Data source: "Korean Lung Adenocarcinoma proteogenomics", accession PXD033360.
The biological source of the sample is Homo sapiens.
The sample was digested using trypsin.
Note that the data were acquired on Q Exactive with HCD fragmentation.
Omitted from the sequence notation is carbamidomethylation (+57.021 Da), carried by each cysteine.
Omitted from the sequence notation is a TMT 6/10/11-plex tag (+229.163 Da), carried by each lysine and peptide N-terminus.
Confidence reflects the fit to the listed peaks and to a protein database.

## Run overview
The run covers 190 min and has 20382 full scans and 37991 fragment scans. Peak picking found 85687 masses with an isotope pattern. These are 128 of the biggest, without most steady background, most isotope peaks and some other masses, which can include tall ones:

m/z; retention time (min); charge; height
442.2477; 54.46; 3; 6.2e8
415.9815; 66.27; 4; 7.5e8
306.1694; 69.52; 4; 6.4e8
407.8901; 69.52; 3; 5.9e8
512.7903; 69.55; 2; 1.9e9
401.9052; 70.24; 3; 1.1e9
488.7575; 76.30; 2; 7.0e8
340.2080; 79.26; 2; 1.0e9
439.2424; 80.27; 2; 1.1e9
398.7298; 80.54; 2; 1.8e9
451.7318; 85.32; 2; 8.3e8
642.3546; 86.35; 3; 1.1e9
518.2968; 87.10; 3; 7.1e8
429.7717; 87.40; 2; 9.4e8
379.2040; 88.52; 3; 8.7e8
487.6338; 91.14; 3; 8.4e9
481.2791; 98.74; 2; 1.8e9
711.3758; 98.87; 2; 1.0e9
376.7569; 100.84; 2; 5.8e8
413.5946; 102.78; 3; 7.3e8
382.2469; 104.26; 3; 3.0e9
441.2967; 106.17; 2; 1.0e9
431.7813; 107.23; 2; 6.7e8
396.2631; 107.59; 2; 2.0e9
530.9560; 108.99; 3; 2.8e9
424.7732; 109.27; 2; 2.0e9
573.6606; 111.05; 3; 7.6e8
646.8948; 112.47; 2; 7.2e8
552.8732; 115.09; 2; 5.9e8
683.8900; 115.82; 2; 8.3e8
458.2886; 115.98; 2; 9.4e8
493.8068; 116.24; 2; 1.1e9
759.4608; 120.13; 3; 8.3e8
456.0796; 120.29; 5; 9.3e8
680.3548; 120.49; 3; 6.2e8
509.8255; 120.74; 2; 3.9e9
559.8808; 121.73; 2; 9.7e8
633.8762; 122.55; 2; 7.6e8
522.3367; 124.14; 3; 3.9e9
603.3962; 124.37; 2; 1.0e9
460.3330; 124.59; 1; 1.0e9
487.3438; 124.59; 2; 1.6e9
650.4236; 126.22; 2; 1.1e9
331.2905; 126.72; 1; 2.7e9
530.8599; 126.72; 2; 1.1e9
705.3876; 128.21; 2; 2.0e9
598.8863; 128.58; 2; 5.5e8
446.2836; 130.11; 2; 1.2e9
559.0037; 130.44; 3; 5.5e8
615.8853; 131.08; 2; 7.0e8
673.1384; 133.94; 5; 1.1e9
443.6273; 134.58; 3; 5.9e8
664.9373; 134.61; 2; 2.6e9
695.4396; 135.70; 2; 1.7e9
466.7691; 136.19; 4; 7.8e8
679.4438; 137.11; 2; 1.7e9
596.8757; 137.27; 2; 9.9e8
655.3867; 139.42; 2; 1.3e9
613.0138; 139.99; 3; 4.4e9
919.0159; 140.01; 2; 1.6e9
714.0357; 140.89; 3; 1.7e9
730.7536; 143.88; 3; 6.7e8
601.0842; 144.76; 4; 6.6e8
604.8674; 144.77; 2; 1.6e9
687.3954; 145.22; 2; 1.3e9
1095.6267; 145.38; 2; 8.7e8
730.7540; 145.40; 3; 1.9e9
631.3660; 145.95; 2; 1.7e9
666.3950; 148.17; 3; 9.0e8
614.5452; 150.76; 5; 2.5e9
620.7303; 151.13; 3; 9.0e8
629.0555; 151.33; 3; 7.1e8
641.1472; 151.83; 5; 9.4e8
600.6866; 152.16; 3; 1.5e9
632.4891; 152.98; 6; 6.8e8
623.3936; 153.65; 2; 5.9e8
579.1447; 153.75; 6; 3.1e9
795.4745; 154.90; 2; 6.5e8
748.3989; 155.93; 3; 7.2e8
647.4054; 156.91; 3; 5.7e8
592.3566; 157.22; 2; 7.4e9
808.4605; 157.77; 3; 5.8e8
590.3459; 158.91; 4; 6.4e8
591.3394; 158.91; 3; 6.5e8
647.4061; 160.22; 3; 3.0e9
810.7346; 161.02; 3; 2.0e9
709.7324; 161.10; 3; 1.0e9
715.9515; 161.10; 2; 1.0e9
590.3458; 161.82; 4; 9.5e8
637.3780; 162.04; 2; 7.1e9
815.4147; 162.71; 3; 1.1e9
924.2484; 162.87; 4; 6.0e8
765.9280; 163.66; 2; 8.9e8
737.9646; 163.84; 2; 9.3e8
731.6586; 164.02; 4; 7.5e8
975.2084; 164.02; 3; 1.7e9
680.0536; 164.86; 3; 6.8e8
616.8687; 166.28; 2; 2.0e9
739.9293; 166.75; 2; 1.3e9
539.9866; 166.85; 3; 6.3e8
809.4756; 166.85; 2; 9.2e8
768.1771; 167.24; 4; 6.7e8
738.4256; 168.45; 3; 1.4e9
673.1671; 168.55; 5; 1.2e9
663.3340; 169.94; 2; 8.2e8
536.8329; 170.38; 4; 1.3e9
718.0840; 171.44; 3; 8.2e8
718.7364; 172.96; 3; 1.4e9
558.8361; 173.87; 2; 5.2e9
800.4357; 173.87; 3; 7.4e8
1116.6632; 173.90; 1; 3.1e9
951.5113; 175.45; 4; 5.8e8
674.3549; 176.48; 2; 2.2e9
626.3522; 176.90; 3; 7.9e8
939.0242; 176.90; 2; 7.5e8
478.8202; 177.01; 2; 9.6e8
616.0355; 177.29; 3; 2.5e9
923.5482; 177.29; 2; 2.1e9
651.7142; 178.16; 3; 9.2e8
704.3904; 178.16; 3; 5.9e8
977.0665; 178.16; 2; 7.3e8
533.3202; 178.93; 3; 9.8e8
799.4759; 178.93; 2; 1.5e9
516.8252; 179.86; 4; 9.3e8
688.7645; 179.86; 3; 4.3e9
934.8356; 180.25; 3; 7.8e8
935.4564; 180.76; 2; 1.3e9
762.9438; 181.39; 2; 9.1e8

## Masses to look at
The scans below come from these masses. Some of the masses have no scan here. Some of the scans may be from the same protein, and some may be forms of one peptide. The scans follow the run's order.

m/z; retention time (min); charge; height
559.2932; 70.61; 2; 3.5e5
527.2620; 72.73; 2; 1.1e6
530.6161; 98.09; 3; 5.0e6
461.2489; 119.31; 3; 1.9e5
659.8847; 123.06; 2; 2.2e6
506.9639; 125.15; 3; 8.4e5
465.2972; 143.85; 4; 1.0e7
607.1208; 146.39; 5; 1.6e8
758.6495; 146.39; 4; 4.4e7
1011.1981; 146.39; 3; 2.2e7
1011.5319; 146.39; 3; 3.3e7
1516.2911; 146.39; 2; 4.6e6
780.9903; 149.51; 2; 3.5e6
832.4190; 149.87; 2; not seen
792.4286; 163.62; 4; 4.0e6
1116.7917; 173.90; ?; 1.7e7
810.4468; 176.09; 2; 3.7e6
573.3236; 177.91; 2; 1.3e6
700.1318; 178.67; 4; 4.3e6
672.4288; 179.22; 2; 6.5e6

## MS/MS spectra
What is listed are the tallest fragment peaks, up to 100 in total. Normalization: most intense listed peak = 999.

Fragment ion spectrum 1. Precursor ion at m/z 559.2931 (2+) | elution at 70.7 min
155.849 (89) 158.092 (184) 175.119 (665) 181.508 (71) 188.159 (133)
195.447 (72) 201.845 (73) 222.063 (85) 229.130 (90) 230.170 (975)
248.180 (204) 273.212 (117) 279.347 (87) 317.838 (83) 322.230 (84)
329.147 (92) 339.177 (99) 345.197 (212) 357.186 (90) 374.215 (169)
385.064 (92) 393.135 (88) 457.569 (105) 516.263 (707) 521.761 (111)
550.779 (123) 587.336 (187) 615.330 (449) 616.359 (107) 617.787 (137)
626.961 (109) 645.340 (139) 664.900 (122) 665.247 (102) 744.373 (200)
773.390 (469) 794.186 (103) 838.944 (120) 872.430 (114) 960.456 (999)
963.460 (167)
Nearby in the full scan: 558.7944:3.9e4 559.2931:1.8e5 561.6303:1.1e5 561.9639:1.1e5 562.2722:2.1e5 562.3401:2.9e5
Candidates, best first:
1. N(deam)GNVEQAR, 99%
From: Probable ATP-dependent RNA helicase DDX60 (DDX60, Q8IY21)
Marked peaks: 230.170 -> intact tag | 516.263 -> b_3 | 175.119 -> y_1 | 773.390 -> y_7 | 615.330 -> b_4 | 345.197 -> b_1 | 744.373 -> b_5 | 587.336 -> a_4 | 158.092 -> y_1-NH3 | 374.215 -> y_3 | 550.779 -> precursor-NH3(2+) | 872.430 -> b_6 | 329.147 -> int. EQA | 229.130 -> y_2-NH3 | 357.186 -> y_3-NH3

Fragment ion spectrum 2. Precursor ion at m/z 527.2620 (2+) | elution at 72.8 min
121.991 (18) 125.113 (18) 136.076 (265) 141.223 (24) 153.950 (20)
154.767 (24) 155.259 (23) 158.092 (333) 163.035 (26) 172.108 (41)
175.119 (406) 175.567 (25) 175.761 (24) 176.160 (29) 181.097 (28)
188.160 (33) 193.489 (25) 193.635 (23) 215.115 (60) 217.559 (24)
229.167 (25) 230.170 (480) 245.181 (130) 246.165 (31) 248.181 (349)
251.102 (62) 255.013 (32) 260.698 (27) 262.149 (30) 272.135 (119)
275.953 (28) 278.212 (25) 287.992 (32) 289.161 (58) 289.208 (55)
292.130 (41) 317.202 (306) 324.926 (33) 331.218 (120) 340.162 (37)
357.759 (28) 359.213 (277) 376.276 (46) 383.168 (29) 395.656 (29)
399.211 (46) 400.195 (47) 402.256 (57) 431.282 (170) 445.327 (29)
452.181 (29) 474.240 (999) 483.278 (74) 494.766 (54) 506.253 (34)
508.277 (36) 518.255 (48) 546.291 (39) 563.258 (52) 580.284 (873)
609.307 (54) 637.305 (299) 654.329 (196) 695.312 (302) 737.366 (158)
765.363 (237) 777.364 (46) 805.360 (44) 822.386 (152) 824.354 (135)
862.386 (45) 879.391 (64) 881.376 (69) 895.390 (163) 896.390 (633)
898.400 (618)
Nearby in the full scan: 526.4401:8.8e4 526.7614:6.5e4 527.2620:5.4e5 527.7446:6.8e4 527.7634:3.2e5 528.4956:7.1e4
Candidates, best first:
1. EDYQGGR, 99%
From: Protein disulfide-isomerase A6 (PDIA6, Q15084)
Marked peaks: 474.240 -> b_2 | 580.284 -> y_5 | 230.170 -> intact tag | 175.119 -> y_1 | 158.092 -> y_1-NH3 | 695.312 -> y_6 | 637.305 -> b_3 | 359.213 -> b_1 | 136.076 -> Y immonium | 765.363 -> b_4 | 737.366 -> a_4 | 822.386 -> b_5 | 331.218 -> a_1 | 272.135 -> y_3-NH3 | 215.115 -> y_2-NH3 | 289.161 -> y_3 | 609.307 -> a_3 | 563.258 -> y_5-NH3 | 518.255 -> precursor-H2O(2+) | 400.195 -> y_4-NH3 | 399.211 -> y_4-H2O | 862.386 -> b_6-NH3 | 805.360 -> b_5-NH3 | 292.130 -> int. YQ

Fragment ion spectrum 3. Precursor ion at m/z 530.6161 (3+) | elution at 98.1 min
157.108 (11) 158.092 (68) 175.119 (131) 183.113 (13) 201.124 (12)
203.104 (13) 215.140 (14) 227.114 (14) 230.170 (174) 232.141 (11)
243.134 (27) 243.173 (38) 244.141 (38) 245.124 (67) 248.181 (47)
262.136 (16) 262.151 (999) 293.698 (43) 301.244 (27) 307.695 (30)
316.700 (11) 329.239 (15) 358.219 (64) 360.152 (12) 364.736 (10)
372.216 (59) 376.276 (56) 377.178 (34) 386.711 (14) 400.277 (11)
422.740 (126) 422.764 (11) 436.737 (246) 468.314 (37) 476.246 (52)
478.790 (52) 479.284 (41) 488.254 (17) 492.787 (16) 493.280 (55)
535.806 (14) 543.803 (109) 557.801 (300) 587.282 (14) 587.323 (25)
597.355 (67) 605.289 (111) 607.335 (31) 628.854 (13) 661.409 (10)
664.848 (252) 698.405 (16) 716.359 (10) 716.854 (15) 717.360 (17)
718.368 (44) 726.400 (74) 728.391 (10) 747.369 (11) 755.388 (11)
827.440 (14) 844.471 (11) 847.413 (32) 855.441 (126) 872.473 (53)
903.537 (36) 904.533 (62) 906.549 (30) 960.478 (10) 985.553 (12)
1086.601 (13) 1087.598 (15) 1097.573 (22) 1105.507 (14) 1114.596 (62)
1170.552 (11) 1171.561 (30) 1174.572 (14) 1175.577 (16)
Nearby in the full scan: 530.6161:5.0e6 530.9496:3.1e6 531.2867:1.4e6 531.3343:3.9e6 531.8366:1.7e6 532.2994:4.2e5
Candidates, best first:
1. VREEEIEVDSR, 99%
From: Nucleolar and coiled-body phosphoprotein 1 (NOLC1, Q14978)
Marked peaks: 262.151 -> y_2 | 557.801 -> b_7(2+) | 664.848 -> b_9(2+) | 436.737 -> b_5(2+) | 230.170 -> intact tag | 175.119 -> y_1 | 855.441 -> b_5-NH3 | 605.289 -> y_5 | 726.400 -> b_4-NH3 | 158.092 -> y_1-NH3 | 245.124 -> y_2-NH3 | 597.355 -> b_3-NH3 | 1114.596 -> b_7 | 372.216 -> b_4(2+) | 493.280 -> b_6(2+) | 872.473 -> b_5 | 476.246 -> y_4 | 718.368 -> y_6 | 243.173 -> b_2(2+) | 244.141 -> y_2-H2O | 468.314 -> b_2-NH3 | 377.178 -> y_3 | 847.413 -> y_7 | 607.335 -> b_8(2+) | 307.695 -> b_3(2+) | 243.134 -> int. EI | 301.244 -> a_1 | 1097.573 -> b_7-NH3 | 329.239 -> b_1 | 1087.598 -> a_7 M+1 | 587.282 -> y_5-H2O | 215.140 -> int. EI-CO | 1105.507 -> y_9 | 1086.601 -> a_7 | 985.553 -> b_6 | 360.152 -> y_3-NH3 | 157.108 -> y_1-H2O | 844.471 -> a_5

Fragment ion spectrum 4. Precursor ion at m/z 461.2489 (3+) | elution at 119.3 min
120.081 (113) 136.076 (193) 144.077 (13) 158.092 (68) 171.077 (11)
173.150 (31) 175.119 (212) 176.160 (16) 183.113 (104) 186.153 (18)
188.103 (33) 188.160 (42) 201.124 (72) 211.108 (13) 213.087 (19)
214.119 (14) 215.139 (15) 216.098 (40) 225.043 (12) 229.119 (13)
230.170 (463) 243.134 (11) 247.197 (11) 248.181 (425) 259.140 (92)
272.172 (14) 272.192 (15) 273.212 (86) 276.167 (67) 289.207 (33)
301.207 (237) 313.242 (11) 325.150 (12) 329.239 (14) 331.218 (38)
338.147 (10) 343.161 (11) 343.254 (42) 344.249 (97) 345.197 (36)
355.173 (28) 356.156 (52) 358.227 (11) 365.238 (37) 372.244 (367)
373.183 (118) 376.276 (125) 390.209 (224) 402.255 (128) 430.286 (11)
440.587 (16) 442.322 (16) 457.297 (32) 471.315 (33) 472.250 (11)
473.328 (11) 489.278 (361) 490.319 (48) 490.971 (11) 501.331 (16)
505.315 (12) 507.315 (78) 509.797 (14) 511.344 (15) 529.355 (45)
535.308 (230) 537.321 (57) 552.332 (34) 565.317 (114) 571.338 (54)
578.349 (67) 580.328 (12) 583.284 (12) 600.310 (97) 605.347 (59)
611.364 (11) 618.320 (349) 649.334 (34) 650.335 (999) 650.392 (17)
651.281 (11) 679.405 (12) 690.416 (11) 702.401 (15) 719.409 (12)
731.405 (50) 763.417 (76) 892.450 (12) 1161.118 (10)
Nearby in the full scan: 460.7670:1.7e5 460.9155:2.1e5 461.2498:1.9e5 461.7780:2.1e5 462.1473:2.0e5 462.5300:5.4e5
Candidates, best first:
1. AAYDIEVNTR with an M+1 precursor, 99%
From: Flotillin-1 (FLOT1, O75955)
Marked peaks: 650.335 -> b_4 | 230.170 -> intact tag | 372.244 -> b_2 | 489.278 -> y_4 | 618.320 -> y_5 | 301.207 -> b_1 | 535.308 -> b_3 | 390.209 -> y_3 | 175.119 -> y_1 | 136.076 -> Y immonium | 373.183 -> y_3-NH3 | 344.249 -> a_2 | 600.310 -> y_5-H2O | 259.140 -> y_2-NH3 | 273.212 -> a_1 | 507.315 -> a_3 | 763.417 -> b_5 | 201.124 -> int. DI-CO | 158.092 -> y_1-NH3 | 276.167 -> y_2 | 731.405 -> y_6 | 216.098 -> int. NT | 188.103 -> int. NT-CO | 215.139 -> int. IE-CO | 214.119 -> int. VN | 229.119 -> int. DI | 325.150 -> int. EVN-H2O | 343.161 -> int. EVN | 243.134 -> int. IE | 472.250 -> y_4-NH3

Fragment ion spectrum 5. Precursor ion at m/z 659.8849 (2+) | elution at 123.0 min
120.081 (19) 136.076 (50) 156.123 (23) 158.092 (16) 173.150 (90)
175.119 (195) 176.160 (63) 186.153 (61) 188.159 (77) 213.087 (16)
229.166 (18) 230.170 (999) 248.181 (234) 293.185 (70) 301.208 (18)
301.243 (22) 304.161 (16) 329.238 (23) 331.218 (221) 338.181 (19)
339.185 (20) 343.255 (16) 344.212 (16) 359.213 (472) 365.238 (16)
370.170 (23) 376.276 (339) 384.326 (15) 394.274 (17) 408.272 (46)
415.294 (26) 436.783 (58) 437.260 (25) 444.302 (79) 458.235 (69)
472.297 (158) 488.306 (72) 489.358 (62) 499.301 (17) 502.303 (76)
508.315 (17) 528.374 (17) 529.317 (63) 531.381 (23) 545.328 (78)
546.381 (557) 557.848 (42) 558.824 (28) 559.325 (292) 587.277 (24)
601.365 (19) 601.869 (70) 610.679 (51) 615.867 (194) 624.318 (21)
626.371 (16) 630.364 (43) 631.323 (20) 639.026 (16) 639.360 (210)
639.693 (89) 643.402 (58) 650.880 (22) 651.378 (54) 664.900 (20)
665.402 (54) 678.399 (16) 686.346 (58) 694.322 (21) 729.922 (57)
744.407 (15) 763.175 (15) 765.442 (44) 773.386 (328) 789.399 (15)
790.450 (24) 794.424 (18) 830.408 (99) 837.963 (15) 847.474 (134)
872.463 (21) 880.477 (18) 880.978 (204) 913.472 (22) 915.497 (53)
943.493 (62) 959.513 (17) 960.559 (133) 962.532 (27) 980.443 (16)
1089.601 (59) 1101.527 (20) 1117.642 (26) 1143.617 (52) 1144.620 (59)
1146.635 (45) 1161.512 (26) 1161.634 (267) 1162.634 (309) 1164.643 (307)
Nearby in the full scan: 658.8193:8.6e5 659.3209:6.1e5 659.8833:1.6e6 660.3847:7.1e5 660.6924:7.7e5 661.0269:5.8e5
Candidates, best first:
1. ELGEDGLK, 95%
From: Aldehyde dehydrogenase X, mitochondrial (ALDH1B1, P30837)
Marked peaks: 230.170 -> intact tag | 546.381 -> y_3 | 359.213 -> b_1 | 376.276 -> y_1 | 773.386 -> b_5 | 331.218 -> a_1 | 472.297 -> b_2 | 847.474 -> y_6 | 960.559 -> y_7 | 830.408 -> b_6 | 444.302 -> a_2 | 529.317 -> b_3 | 489.358 -> y_2 | 943.493 -> b_7 | 643.402 -> y_4-H2O | 915.497 -> a_7 | 790.450 -> y_5 | 650.880 -> precursor-H2O(2+) | 528.374 -> y_3-H2O

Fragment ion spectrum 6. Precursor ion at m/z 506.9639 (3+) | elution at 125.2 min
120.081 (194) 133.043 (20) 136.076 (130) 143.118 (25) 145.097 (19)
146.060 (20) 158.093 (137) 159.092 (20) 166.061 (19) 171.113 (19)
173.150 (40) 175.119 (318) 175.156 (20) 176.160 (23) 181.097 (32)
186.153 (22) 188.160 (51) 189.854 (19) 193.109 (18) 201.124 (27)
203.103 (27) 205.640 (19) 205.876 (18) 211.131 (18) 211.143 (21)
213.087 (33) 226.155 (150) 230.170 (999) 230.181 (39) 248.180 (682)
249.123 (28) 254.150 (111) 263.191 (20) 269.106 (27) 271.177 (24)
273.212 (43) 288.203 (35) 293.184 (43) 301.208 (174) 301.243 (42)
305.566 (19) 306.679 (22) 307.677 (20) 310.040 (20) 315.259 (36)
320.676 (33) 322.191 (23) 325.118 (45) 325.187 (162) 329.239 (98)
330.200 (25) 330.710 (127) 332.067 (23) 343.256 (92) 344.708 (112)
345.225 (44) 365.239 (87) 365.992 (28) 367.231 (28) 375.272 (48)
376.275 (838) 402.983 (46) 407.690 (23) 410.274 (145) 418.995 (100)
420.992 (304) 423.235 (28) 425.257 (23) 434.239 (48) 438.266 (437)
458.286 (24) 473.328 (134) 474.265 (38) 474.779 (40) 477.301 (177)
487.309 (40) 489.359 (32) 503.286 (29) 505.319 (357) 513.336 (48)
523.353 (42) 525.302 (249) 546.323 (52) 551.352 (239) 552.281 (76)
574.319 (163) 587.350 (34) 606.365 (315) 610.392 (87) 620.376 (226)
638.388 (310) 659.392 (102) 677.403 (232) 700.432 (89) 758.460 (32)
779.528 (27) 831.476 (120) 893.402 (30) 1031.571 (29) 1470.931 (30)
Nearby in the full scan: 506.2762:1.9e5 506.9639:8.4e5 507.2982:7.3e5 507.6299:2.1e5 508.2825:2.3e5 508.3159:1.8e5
Candidates, best first:
1. AHIHMLLEGLR, 99%
From: Protein UXT (UXT, Q9UBK9)
Marked peaks: 230.170 -> intact tag | 438.266 -> b_2 | 175.119 -> y_1 | 551.352 -> b_3 | 301.208 -> b_1 | 410.274 -> a_2 | 158.093 -> y_1-NH3 | 831.476 -> y_7 | 344.708 -> b_4(2+) | 700.432 -> y_6 | 345.225 -> y_3 | 273.212 -> a_1 | 523.353 -> a_3 | 474.265 -> y_4 | 288.203 -> y_2 | 587.350 -> y_5 | 271.177 -> y_2-NH3

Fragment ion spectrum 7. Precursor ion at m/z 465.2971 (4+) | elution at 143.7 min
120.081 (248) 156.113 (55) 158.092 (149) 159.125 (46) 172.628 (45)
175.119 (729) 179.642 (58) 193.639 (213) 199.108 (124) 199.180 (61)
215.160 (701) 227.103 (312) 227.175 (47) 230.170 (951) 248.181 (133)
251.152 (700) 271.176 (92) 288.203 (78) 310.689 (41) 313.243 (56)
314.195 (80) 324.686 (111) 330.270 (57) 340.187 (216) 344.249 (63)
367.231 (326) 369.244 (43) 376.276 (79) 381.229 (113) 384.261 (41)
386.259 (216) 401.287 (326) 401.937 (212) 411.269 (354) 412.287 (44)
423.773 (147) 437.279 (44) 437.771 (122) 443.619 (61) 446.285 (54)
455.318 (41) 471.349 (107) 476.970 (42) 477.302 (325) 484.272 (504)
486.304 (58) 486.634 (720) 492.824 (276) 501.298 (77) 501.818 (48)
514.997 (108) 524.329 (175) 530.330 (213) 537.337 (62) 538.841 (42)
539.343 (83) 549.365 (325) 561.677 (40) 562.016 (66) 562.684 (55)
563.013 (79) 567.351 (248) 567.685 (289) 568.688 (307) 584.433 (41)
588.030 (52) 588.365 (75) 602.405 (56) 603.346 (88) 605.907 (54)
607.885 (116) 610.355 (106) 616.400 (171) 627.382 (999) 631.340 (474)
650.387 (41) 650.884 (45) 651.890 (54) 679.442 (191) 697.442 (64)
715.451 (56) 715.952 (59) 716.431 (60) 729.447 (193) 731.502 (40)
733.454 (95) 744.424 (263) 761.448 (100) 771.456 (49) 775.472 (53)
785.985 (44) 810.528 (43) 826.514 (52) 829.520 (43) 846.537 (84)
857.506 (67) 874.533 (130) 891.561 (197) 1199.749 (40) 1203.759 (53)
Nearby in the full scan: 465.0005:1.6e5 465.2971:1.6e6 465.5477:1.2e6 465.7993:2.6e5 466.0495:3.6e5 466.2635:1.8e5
Candidates, best first:
1. RDFLLKPELLR, 99%
From: ATP-dependent RNA helicase DDX39A (DDX39A, O00148) (or a close relative)
Marked peaks: 627.382 -> y_5 | 230.170 -> intact tag | 175.119 -> y_1 | 486.634 -> b_8(3+) | 251.152 -> b_2(2+) | 484.272 -> b_2-NH3 | 631.340 -> b_3-NH3 | 411.269 -> b_6(3+) | 401.287 -> y_3 | 549.365 -> y_7(2+) | 227.103 -> int. PE | 492.824 -> y_6(2+) | 744.424 -> b_4-NH3 | 120.081 -> F immonium | 340.187 -> int. PEL | 193.639 -> b_1(2+) | 530.330 -> y_4 | 729.447 -> b_8(2+) | 679.442 -> y_9(2+) | 524.329 -> b_9(3+) | 616.400 -> b_6(2+) | 158.092 -> y_1-NH3 | 874.533 -> b_5 | 199.108 -> int. PE-CO | 437.771 -> b_5(2+) | 607.885 -> b_6-NH3(2+) | 381.229 -> b_4(2+) | 324.686 -> b_3(2+) | 471.349 -> int. LK | 610.355 -> y_5-NH3 | 761.448 -> b_4 | 733.454 -> a_4 | 271.176 -> y_2-NH3 | 846.537 -> a_5 | 314.195 -> y_5(2+) | 288.203 -> y_2 | 501.298 -> b_2 | 857.506 -> b_5-NH3 | 697.442 -> int. LKPE | 199.180 -> int. LL-CO | 443.619 -> b_7(3+) | 605.907 -> y_8(2+) | 227.175 -> int. LL | 785.985 -> b_9(2+) | 455.318 -> int. KP | 384.261 -> y_3-NH3 | 584.433 -> int. LLK | 731.502 -> int. FLLK

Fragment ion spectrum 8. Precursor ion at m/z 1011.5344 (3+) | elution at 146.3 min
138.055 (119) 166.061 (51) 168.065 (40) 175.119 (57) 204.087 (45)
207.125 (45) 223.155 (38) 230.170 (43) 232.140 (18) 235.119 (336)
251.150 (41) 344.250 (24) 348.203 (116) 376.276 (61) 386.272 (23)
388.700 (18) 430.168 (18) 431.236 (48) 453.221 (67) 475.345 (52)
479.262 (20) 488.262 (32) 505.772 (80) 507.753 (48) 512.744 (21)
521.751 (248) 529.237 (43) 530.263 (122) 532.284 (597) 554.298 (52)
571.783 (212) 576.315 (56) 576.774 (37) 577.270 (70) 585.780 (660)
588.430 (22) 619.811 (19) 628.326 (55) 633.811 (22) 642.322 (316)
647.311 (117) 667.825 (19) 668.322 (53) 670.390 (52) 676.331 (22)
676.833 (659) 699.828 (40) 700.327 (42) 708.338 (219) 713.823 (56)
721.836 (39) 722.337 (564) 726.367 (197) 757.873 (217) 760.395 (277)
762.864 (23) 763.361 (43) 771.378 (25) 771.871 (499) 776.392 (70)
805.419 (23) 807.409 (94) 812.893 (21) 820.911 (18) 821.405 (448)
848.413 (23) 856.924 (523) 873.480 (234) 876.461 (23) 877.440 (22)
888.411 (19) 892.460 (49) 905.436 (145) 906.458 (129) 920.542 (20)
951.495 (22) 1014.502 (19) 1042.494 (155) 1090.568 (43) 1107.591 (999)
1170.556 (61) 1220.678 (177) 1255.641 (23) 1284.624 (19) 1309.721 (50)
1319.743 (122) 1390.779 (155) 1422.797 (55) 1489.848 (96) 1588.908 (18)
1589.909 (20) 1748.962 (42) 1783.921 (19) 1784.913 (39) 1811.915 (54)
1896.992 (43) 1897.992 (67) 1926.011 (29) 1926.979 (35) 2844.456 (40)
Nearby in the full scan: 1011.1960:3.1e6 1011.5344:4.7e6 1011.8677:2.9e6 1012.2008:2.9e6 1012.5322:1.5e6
Candidates, best first:
1. RTCEEHQLCVVAVLPHILDTGAAGR with an M+1 precursor, 99%
From: Protein disulfide-isomerase A6 (PDIA6, Q15084)
Marked peaks: 1107.591 -> y_11 | 585.780 -> b_7(2+) | 532.284 -> y_6 | 722.337 -> b_9(2+) | 856.924 -> b_12(2+) | 771.871 -> b_10(2+) | 821.405 -> b_11(2+) | 235.119 -> int. PH | 642.322 -> b_8(2+) | 760.395 -> y_8 | 521.751 -> b_6(2+) | 873.480 -> y_9 | 1220.678 -> y_12 | 1390.779 -> y_14 | 1042.494 -> b_6 | 905.436 -> b_5 | 906.458 -> b_13(2+) | 1319.743 -> y_13 | 647.311 -> y_7 | 348.203 -> int. LPH | 1489.848 -> y_15 | 505.772 -> y_10(2+) | 776.392 -> b_4 | 577.270 -> b_7-NH3(2+) | 453.221 -> b_5(2+) | 1170.556 -> b_7 | 175.119 -> y_1 | 576.315 -> int. PHILD | 713.823 -> b_9-NH3(2+) | 1811.915 -> b_13 | 554.298 -> y_11(2+) | 431.236 -> y_5 | 207.125 -> int. PH-CO | 763.361 -> b_10-NH3(2+) | 1090.568 -> y_11-NH3 | 230.170 -> intact tag | 1748.962 -> y_17 | 251.150 -> int. HI | 1784.913 -> a_13 M+1 | 223.155 -> int. HI-CO | 576.774 -> b_7-H2O(2+) | 386.272 -> b_1 | 762.864 -> b_10-H2O(2+) | 848.413 -> b_12-NH3(2+) | 633.811 -> b_8-NH3(2+) | 877.440 -> a_5 | 812.893 -> b_11-NH3(2+) | 512.744 -> b_6-H2O(2+) | 479.262 -> int. HILD | 1589.909 -> y_16 M+1 | 1783.921 -> a_13 | 888.411 -> b_5-NH3 | 1014.502 -> a_6 | 388.700 -> b_4(2+) | 1588.908 -> y_16 | 232.140 -> y_2

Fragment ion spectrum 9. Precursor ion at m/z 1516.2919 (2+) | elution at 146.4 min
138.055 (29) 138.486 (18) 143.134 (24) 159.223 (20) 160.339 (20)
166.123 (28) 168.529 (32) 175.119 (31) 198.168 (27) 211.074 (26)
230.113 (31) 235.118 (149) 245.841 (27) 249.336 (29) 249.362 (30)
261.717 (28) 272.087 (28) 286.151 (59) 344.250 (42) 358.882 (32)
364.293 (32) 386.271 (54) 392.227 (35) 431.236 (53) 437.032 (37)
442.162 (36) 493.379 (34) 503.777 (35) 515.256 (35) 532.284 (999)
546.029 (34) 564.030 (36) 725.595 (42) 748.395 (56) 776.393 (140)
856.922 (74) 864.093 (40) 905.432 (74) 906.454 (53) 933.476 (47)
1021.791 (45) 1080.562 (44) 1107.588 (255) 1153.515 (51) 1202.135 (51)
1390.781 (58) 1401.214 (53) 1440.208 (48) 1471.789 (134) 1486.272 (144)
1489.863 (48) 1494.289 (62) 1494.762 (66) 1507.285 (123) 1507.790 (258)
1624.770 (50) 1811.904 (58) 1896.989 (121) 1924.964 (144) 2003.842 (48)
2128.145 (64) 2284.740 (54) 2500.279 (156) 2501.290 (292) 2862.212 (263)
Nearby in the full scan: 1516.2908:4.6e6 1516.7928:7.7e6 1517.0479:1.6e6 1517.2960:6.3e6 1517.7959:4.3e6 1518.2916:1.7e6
Candidates, best first:
1. RTCEEHQLCVVAVLPHILDTGAAGR, 90%
From: Protein disulfide-isomerase A6 (PDIA6, Q15084)
Marked peaks: 532.284 -> y_6 | 2501.290 -> b_19 M+1 | 1507.790 -> precursor-NH3(2+) | 1107.588 -> y_11 | 2500.279 -> b_19 | 235.118 -> int. PH | 776.393 -> b_4 | 1507.285 -> precursor-H2O(2+) | 856.922 -> b_12(2+) | 905.432 -> b_5 | 286.151 -> y_3-NH3 | 1390.781 -> y_14 | 1811.904 -> b_13 | 748.395 -> a_4 | 386.271 -> b_1 | 906.454 -> b_13(2+) | 431.236 -> y_5 | 1153.515 -> b_7-NH3 | 1624.770 -> b_11-NH3 | 515.256 -> y_6-NH3 | 175.119 -> y_1 | 230.113 -> int. TGA

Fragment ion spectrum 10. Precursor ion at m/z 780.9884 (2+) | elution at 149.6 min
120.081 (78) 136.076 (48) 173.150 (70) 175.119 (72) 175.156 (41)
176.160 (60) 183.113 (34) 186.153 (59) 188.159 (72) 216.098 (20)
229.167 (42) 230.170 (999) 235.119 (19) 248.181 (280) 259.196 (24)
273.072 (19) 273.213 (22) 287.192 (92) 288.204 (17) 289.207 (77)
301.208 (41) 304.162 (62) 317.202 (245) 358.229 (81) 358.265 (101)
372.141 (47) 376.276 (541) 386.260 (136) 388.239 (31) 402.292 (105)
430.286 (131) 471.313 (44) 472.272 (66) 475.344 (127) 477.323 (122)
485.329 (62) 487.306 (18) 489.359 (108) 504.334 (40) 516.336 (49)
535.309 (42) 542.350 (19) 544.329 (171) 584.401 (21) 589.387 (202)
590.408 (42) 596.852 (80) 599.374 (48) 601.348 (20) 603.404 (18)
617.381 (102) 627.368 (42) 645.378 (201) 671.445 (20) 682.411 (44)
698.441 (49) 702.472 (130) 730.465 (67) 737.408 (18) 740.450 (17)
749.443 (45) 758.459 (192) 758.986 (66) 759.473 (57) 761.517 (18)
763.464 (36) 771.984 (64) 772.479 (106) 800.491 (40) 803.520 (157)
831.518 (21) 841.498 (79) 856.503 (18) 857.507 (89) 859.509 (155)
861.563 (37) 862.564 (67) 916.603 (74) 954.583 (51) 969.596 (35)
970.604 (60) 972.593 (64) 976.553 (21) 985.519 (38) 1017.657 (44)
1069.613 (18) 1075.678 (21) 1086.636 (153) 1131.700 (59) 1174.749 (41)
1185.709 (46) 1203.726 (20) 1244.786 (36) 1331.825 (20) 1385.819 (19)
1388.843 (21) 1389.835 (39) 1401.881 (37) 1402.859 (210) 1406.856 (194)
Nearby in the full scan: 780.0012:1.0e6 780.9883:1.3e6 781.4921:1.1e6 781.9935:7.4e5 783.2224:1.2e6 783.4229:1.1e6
Candidates, best first:
1. SLNTLTLNVK, 99%
From: Flotillin-1 (FLOT1, O75955)
Marked peaks: 230.170 -> intact tag | 376.276 -> y_1 | 317.202 -> b_1 | 589.387 -> y_3 | 645.378 -> b_4 | 758.459 -> b_5 | 544.329 -> b_3 | 803.520 -> y_5 | 859.509 -> b_6 | 1086.636 -> b_8 | 430.286 -> b_2 | 702.472 -> y_4 | 475.344 -> y_2 | 772.479 -> precursor-NH3(2+) | 402.292 -> a_2 | 617.381 -> a_4 | 358.265 -> y_1-H2O | 841.498 -> b_6-H2O | 289.207 -> a_1 | 916.603 -> y_6 | 730.465 -> a_5 | 972.593 -> b_7 | 771.984 -> precursor-H2O(2+) | 1131.700 -> y_8 | 954.583 -> b_7-H2O | 516.336 -> a_3 | 1185.709 -> b_9 | 1017.657 -> y_7 | 627.368 -> b_4-H2O | 1244.786 -> y_9 | 831.518 -> a_6 | 216.098 -> int. NT | 1069.613 -> b_8-NH3 | 740.450 -> b_5-H2O

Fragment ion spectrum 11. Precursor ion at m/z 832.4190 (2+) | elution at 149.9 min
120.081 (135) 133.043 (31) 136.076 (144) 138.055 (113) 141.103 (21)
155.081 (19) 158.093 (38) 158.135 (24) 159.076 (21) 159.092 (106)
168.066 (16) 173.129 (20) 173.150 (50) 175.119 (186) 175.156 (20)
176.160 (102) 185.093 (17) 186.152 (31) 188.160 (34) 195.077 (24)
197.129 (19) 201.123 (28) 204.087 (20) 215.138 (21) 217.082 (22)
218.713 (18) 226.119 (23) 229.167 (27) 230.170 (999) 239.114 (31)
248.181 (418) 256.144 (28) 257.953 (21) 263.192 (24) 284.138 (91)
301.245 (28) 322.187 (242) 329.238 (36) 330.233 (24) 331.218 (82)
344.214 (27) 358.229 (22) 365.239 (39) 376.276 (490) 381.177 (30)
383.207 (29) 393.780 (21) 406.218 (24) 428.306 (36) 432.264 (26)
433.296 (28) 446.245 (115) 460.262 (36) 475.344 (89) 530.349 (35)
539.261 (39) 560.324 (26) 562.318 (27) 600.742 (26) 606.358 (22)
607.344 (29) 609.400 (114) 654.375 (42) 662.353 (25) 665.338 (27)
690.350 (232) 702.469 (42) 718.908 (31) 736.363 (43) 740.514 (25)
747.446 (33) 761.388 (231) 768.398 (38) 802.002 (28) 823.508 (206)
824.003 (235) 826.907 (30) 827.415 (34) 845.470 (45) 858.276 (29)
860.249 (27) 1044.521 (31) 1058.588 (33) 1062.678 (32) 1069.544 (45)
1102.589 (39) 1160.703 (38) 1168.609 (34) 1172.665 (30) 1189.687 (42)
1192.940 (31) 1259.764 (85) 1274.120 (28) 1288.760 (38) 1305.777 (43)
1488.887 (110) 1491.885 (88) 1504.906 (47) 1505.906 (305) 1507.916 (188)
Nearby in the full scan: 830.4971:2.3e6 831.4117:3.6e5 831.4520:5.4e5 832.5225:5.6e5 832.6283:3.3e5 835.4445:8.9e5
Candidates, best first: no reliable match

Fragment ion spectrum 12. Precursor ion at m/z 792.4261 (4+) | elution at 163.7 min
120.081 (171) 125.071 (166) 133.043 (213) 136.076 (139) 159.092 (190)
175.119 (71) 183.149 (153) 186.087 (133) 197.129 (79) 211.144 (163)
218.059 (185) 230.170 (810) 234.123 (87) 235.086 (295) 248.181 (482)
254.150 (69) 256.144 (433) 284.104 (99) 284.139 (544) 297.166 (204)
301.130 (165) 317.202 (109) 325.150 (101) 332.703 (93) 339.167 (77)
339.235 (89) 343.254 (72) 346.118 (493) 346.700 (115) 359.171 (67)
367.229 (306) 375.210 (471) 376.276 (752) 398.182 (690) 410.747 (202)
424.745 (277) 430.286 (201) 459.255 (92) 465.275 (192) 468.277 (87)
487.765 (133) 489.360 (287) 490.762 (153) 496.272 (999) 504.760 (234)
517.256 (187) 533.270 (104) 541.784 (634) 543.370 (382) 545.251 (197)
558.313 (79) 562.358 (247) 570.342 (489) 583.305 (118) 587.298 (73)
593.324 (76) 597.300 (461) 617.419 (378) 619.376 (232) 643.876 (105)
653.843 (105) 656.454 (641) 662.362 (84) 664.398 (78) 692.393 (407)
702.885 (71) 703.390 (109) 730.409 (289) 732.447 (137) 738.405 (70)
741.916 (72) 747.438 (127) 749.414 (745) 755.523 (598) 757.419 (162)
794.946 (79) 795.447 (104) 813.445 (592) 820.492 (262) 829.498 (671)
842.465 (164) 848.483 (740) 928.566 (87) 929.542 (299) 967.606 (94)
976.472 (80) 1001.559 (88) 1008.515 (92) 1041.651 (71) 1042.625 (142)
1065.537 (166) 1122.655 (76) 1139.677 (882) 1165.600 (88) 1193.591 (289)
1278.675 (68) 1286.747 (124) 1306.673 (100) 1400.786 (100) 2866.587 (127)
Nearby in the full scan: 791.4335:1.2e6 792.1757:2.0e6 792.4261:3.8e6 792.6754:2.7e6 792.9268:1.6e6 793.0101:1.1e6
Candidates, best first:
1. HEPVGVCGQIIPWNFPLVM(ox)QGWK, 99%
From: Aldehyde dehydrogenase X, mitochondrial (ALDH1B1, P30837)
Marked peaks: 496.272 -> b_2 | 1139.677 -> y_8-CH4SO | 230.170 -> intact tag | 376.276 -> y_1 | 749.414 -> b_5 | 848.483 -> b_6 | 398.182 -> int. PWN | 346.118 -> int. CGQ | 375.210 -> b_5(2+) | 597.300 -> b_9(2+) | 692.393 -> b_4 | 367.229 -> b_1 | 929.542 -> y_6-CH4SO | 730.409 -> y_4-NH3 | 1193.591 -> b_9 | 424.745 -> b_6(2+) | 820.492 -> a_6 | 562.358 -> y_2 | 504.760 -> b_7(2+) | 619.376 -> y_3 | 133.043 -> C(cam) immonium | 297.166 -> b_3(2+) | 545.251 -> int. PWNF | 159.092 -> W immonium | 120.081 -> F immonium | 1065.537 -> b_8 | 1042.625 -> y_7-CH4SO | 747.438 -> y_4 | 1286.747 -> y_9-CH4SO | 346.700 -> b_4(2+) | 653.843 -> b_10(2+) | 533.270 -> b_8(2+) | 1306.673 -> b_10 | 1400.786 -> y_10-CH4SO | 1008.515 -> b_7 | 339.235 -> a_1 | 1165.600 -> a_9 | 468.277 -> a_2 | 664.398 -> a_4 | 593.324 -> b_3 | 254.150 -> int. PVG | 1278.675 -> a_10 | 359.171 -> int. NFP

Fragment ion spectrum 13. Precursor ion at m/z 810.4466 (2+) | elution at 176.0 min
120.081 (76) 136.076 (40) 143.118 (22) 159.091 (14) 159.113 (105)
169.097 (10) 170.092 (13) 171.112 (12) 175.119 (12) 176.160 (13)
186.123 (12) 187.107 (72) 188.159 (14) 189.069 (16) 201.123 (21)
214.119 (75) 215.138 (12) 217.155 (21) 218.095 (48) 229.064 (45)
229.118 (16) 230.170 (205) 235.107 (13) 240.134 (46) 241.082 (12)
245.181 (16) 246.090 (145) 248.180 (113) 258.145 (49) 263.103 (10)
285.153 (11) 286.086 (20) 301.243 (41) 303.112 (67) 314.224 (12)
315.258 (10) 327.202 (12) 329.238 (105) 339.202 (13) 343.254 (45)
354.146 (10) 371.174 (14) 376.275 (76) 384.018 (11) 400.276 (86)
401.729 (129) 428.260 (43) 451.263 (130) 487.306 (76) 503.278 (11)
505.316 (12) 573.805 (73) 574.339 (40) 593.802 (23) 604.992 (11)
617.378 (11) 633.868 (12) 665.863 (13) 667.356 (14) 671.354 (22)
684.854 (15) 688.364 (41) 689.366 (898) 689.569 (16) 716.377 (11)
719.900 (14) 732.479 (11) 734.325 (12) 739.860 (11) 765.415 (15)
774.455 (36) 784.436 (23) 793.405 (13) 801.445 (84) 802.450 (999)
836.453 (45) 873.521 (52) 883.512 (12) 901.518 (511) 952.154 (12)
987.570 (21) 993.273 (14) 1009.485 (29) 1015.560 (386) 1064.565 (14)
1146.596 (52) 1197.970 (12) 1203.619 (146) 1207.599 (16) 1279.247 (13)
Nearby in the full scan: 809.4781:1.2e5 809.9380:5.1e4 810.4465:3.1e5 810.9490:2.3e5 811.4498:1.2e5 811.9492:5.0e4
Candidates, best first:
1. VASSDLVNMGISVV, 99%
From: Flotillin-1 (FLOT1, O75955)
Marked peaks: 802.450 -> b_6 | 689.366 -> b_5 | 901.518 -> b_7 | 1015.560 -> b_8 | 230.170 -> intact tag | 1203.619 -> b_10 | 246.090 -> int. NM | 159.113 -> int. SV-CO | 329.238 -> b_1 | 400.276 -> b_2 | 801.445 -> precursor-H2O(2+) | 487.306 -> b_3 | 214.119 -> int. VN | 187.107 -> int. SV | 303.112 -> int. NMG | 1146.596 -> b_9 | 873.521 -> a_7 | 258.145 -> int. GIS | 218.095 -> int. NM-CO | 240.134 -> int. GIS-H2O | 301.243 -> a_1 | 574.339 -> b_4 | 774.455 -> a_6 | 784.436 -> b_6-H2O | 143.118 -> int. GI-CO | 671.354 -> b_5-H2O | 987.570 -> a_8 | 201.123 -> int. IS | 217.155 -> y_2 | 189.069 -> int. MG | 229.118 -> int. DL | 186.123 -> int. VN-CO | 327.202 -> int. LVN | 883.512 -> b_7-H2O | 171.112 -> int. GI | 169.097 -> int. SV-H2O

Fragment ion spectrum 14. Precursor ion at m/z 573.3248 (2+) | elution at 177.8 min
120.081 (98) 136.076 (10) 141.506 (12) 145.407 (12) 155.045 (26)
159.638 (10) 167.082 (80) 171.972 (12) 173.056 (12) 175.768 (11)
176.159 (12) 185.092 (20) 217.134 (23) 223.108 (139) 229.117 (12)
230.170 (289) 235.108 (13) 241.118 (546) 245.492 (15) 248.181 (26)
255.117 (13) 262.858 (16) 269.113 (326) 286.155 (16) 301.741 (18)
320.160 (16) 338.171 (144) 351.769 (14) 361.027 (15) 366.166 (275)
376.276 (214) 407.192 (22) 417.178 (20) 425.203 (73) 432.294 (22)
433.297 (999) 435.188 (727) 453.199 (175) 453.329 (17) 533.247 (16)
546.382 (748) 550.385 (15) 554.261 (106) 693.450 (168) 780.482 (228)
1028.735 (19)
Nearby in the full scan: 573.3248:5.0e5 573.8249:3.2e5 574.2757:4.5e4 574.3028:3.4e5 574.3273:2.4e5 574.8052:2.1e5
Candidates, best first: no confident match

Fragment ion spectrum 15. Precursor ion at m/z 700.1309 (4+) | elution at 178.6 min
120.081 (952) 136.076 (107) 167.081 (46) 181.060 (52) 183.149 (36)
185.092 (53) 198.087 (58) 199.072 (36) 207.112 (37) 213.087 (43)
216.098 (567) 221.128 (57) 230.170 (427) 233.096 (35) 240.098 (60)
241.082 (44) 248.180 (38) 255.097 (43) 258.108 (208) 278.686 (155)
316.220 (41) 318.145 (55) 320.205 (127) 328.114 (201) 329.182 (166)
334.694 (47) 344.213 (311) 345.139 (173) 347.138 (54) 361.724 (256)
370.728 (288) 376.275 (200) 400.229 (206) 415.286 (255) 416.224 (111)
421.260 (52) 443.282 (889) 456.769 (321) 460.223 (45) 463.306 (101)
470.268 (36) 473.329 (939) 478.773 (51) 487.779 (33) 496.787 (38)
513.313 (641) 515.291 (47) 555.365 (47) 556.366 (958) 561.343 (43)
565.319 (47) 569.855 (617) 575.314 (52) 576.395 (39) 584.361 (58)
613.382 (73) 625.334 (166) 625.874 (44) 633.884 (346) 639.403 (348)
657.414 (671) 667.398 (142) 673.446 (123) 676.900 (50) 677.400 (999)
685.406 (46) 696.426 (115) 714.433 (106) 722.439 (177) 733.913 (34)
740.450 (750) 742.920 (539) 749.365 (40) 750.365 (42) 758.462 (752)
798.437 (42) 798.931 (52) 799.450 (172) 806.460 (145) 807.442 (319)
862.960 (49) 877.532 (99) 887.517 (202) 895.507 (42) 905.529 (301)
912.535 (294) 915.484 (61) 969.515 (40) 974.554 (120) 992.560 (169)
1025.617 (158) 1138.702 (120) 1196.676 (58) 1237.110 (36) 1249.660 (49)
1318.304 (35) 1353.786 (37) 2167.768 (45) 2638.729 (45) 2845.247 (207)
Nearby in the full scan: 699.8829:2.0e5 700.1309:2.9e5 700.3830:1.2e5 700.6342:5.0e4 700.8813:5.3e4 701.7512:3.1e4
Candidates, best first:
1. NVLTTFSQEMSQLILNEM(ox)PK, 60%
2. NVLTTFSQEM(ox)SQLILNEMPK, 30%
From: Probable ATP-dependent RNA helicase DDX60 (DDX60, Q8IY21)
Marked peaks (best match): 556.366 -> b_3 | 120.081 -> F immonium | 473.329 -> y_2 | 443.282 -> b_2 | 758.462 -> b_5 | 740.450 -> b_5-H2O | 657.414 -> b_4 | 216.098 -> int. SQ | 230.170 -> intact tag | 639.403 -> b_4-H2O | 344.213 -> b_1 | 905.529 -> b_6 | 912.535 -> y_6-CH4SO | 415.286 -> a_2 | 258.108 -> int. QE | 887.517 -> b_6-H2O | 376.275 -> y_1 | 345.139 -> int. SQE | 799.450 -> y_5-CH4SO | 992.560 -> b_7 | 329.182 -> int. SQL | 1025.617 -> y_7-CH4SO | 1138.702 -> y_8-CH4SO | 974.554 -> b_7-H2O | 877.532 -> a_6 | 240.098 -> int. QE-H2O | 198.087 -> int. SQ-H2O | 347.138 -> int. MSQ | 1249.660 -> b_9 | 685.406 -> y_4-CH4SO | 460.223 -> int. MSQL | 316.220 -> a_1 | 1353.786 -> y_10-CH4SO

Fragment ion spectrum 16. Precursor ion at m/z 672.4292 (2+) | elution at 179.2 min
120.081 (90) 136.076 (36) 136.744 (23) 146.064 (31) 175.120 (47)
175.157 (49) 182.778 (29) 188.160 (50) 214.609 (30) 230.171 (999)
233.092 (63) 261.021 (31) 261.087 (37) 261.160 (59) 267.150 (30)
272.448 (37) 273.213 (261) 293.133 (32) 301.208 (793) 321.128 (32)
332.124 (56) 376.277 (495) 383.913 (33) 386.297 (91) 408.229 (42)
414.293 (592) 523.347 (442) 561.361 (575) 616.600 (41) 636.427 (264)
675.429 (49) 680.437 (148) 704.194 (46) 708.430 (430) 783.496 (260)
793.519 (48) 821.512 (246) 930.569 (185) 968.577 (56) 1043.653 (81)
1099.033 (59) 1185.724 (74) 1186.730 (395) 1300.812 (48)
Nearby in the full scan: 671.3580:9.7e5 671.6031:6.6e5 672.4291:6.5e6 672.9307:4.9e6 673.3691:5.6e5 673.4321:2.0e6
Candidates, best first:
1. ALFFLFK, 90%
2. AIFFLFK, 10%
From: Probable ATP-dependent RNA helicase DDX60 (DDX60, Q8IY21) (or a close relative)
Marked peaks (best match): 230.171 -> intact tag | 301.208 -> b_1 | 414.293 -> b_2 | 561.361 -> b_3 | 376.277 -> y_1 | 523.347 -> y_2 | 708.430 -> b_4 | 636.427 -> y_3 | 273.213 -> a_1 | 783.496 -> y_4 | 821.512 -> b_5 | 930.569 -> y_5 | 680.437 -> a_4 | 386.297 -> a_2 | 120.081 -> F immonium | 1043.653 -> y_6 | 261.160 -> int. LF | 968.577 -> b_6 | 793.519 -> a_5 | 408.229 -> int. LFF

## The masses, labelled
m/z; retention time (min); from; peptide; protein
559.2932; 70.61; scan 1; N(deam)GNVEQAR; DDX60
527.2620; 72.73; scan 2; EDYQGGR; PDIA6
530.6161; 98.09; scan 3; VREEEIEVDSR; NOLC1
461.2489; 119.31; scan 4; AAYDIEVNTR with an M+1 precursor; FLOT1
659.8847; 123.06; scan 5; ELGEDGLK; ALDH1B1
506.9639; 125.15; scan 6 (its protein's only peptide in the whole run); AHIHMLLEGLR; UXT (rests on one peptide)
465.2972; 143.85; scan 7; RDFLLKPELLR; DDX39A (or a close relative)
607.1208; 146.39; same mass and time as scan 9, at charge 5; RTCEEHQLCVVAVLPHILDTGAAGR; PDIA6
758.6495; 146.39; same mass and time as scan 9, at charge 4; RTCEEHQLCVVAVLPHILDTGAAGR; PDIA6
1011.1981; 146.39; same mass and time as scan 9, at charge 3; RTCEEHQLCVVAVLPHILDTGAAGR; PDIA6
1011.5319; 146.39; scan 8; RTCEEHQLCVVAVLPHILDTGAAGR with an M+1 precursor; PDIA6
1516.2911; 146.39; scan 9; RTCEEHQLCVVAVLPHILDTGAAGR; PDIA6
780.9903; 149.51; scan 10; SLNTLTLNVK; FLOT1
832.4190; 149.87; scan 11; no label; -
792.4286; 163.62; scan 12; HEPVGVCGQIIPWNFPLVM(ox)QGWK; ALDH1B1
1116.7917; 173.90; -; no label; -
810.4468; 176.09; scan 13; VASSDLVNMGISVV; FLOT1
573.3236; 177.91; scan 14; no label; -
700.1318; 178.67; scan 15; NVLTTFSQEMSQLILNEM(ox)PK (site uncertain); DDX60
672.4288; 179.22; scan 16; ALFFLFK; DDX60 (or a close relative)

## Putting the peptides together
- Scans 1, 15 and 16: 3 peptides of Probable ATP-dependent RNA helicase DDX60 (DDX60, Q8IY21). These scans cover residues 4-23, 1086-1093 and 1129-1135 of its 1712 residues. 1 of the peptides could also come from a close relative.
- Scans 2, 8 and 9: 2 peptides of Protein disulfide-isomerase A6 (PDIA6, Q15084). These scans cover residues 112-118 and 289-313 of its 440 residues.
- Scans 4, 10 and 13: 3 peptides of Flotillin-1 (FLOT1, O75955). These scans cover residues 42-51, 134-147 and 221-230 of its 427 residues.
- Scans 5 and 12: 2 peptides of Aldehyde dehydrogenase X, mitochondrial (ALDH1B1, P30837). These scans cover residues 173-195 and 493-500 of its 517 residues.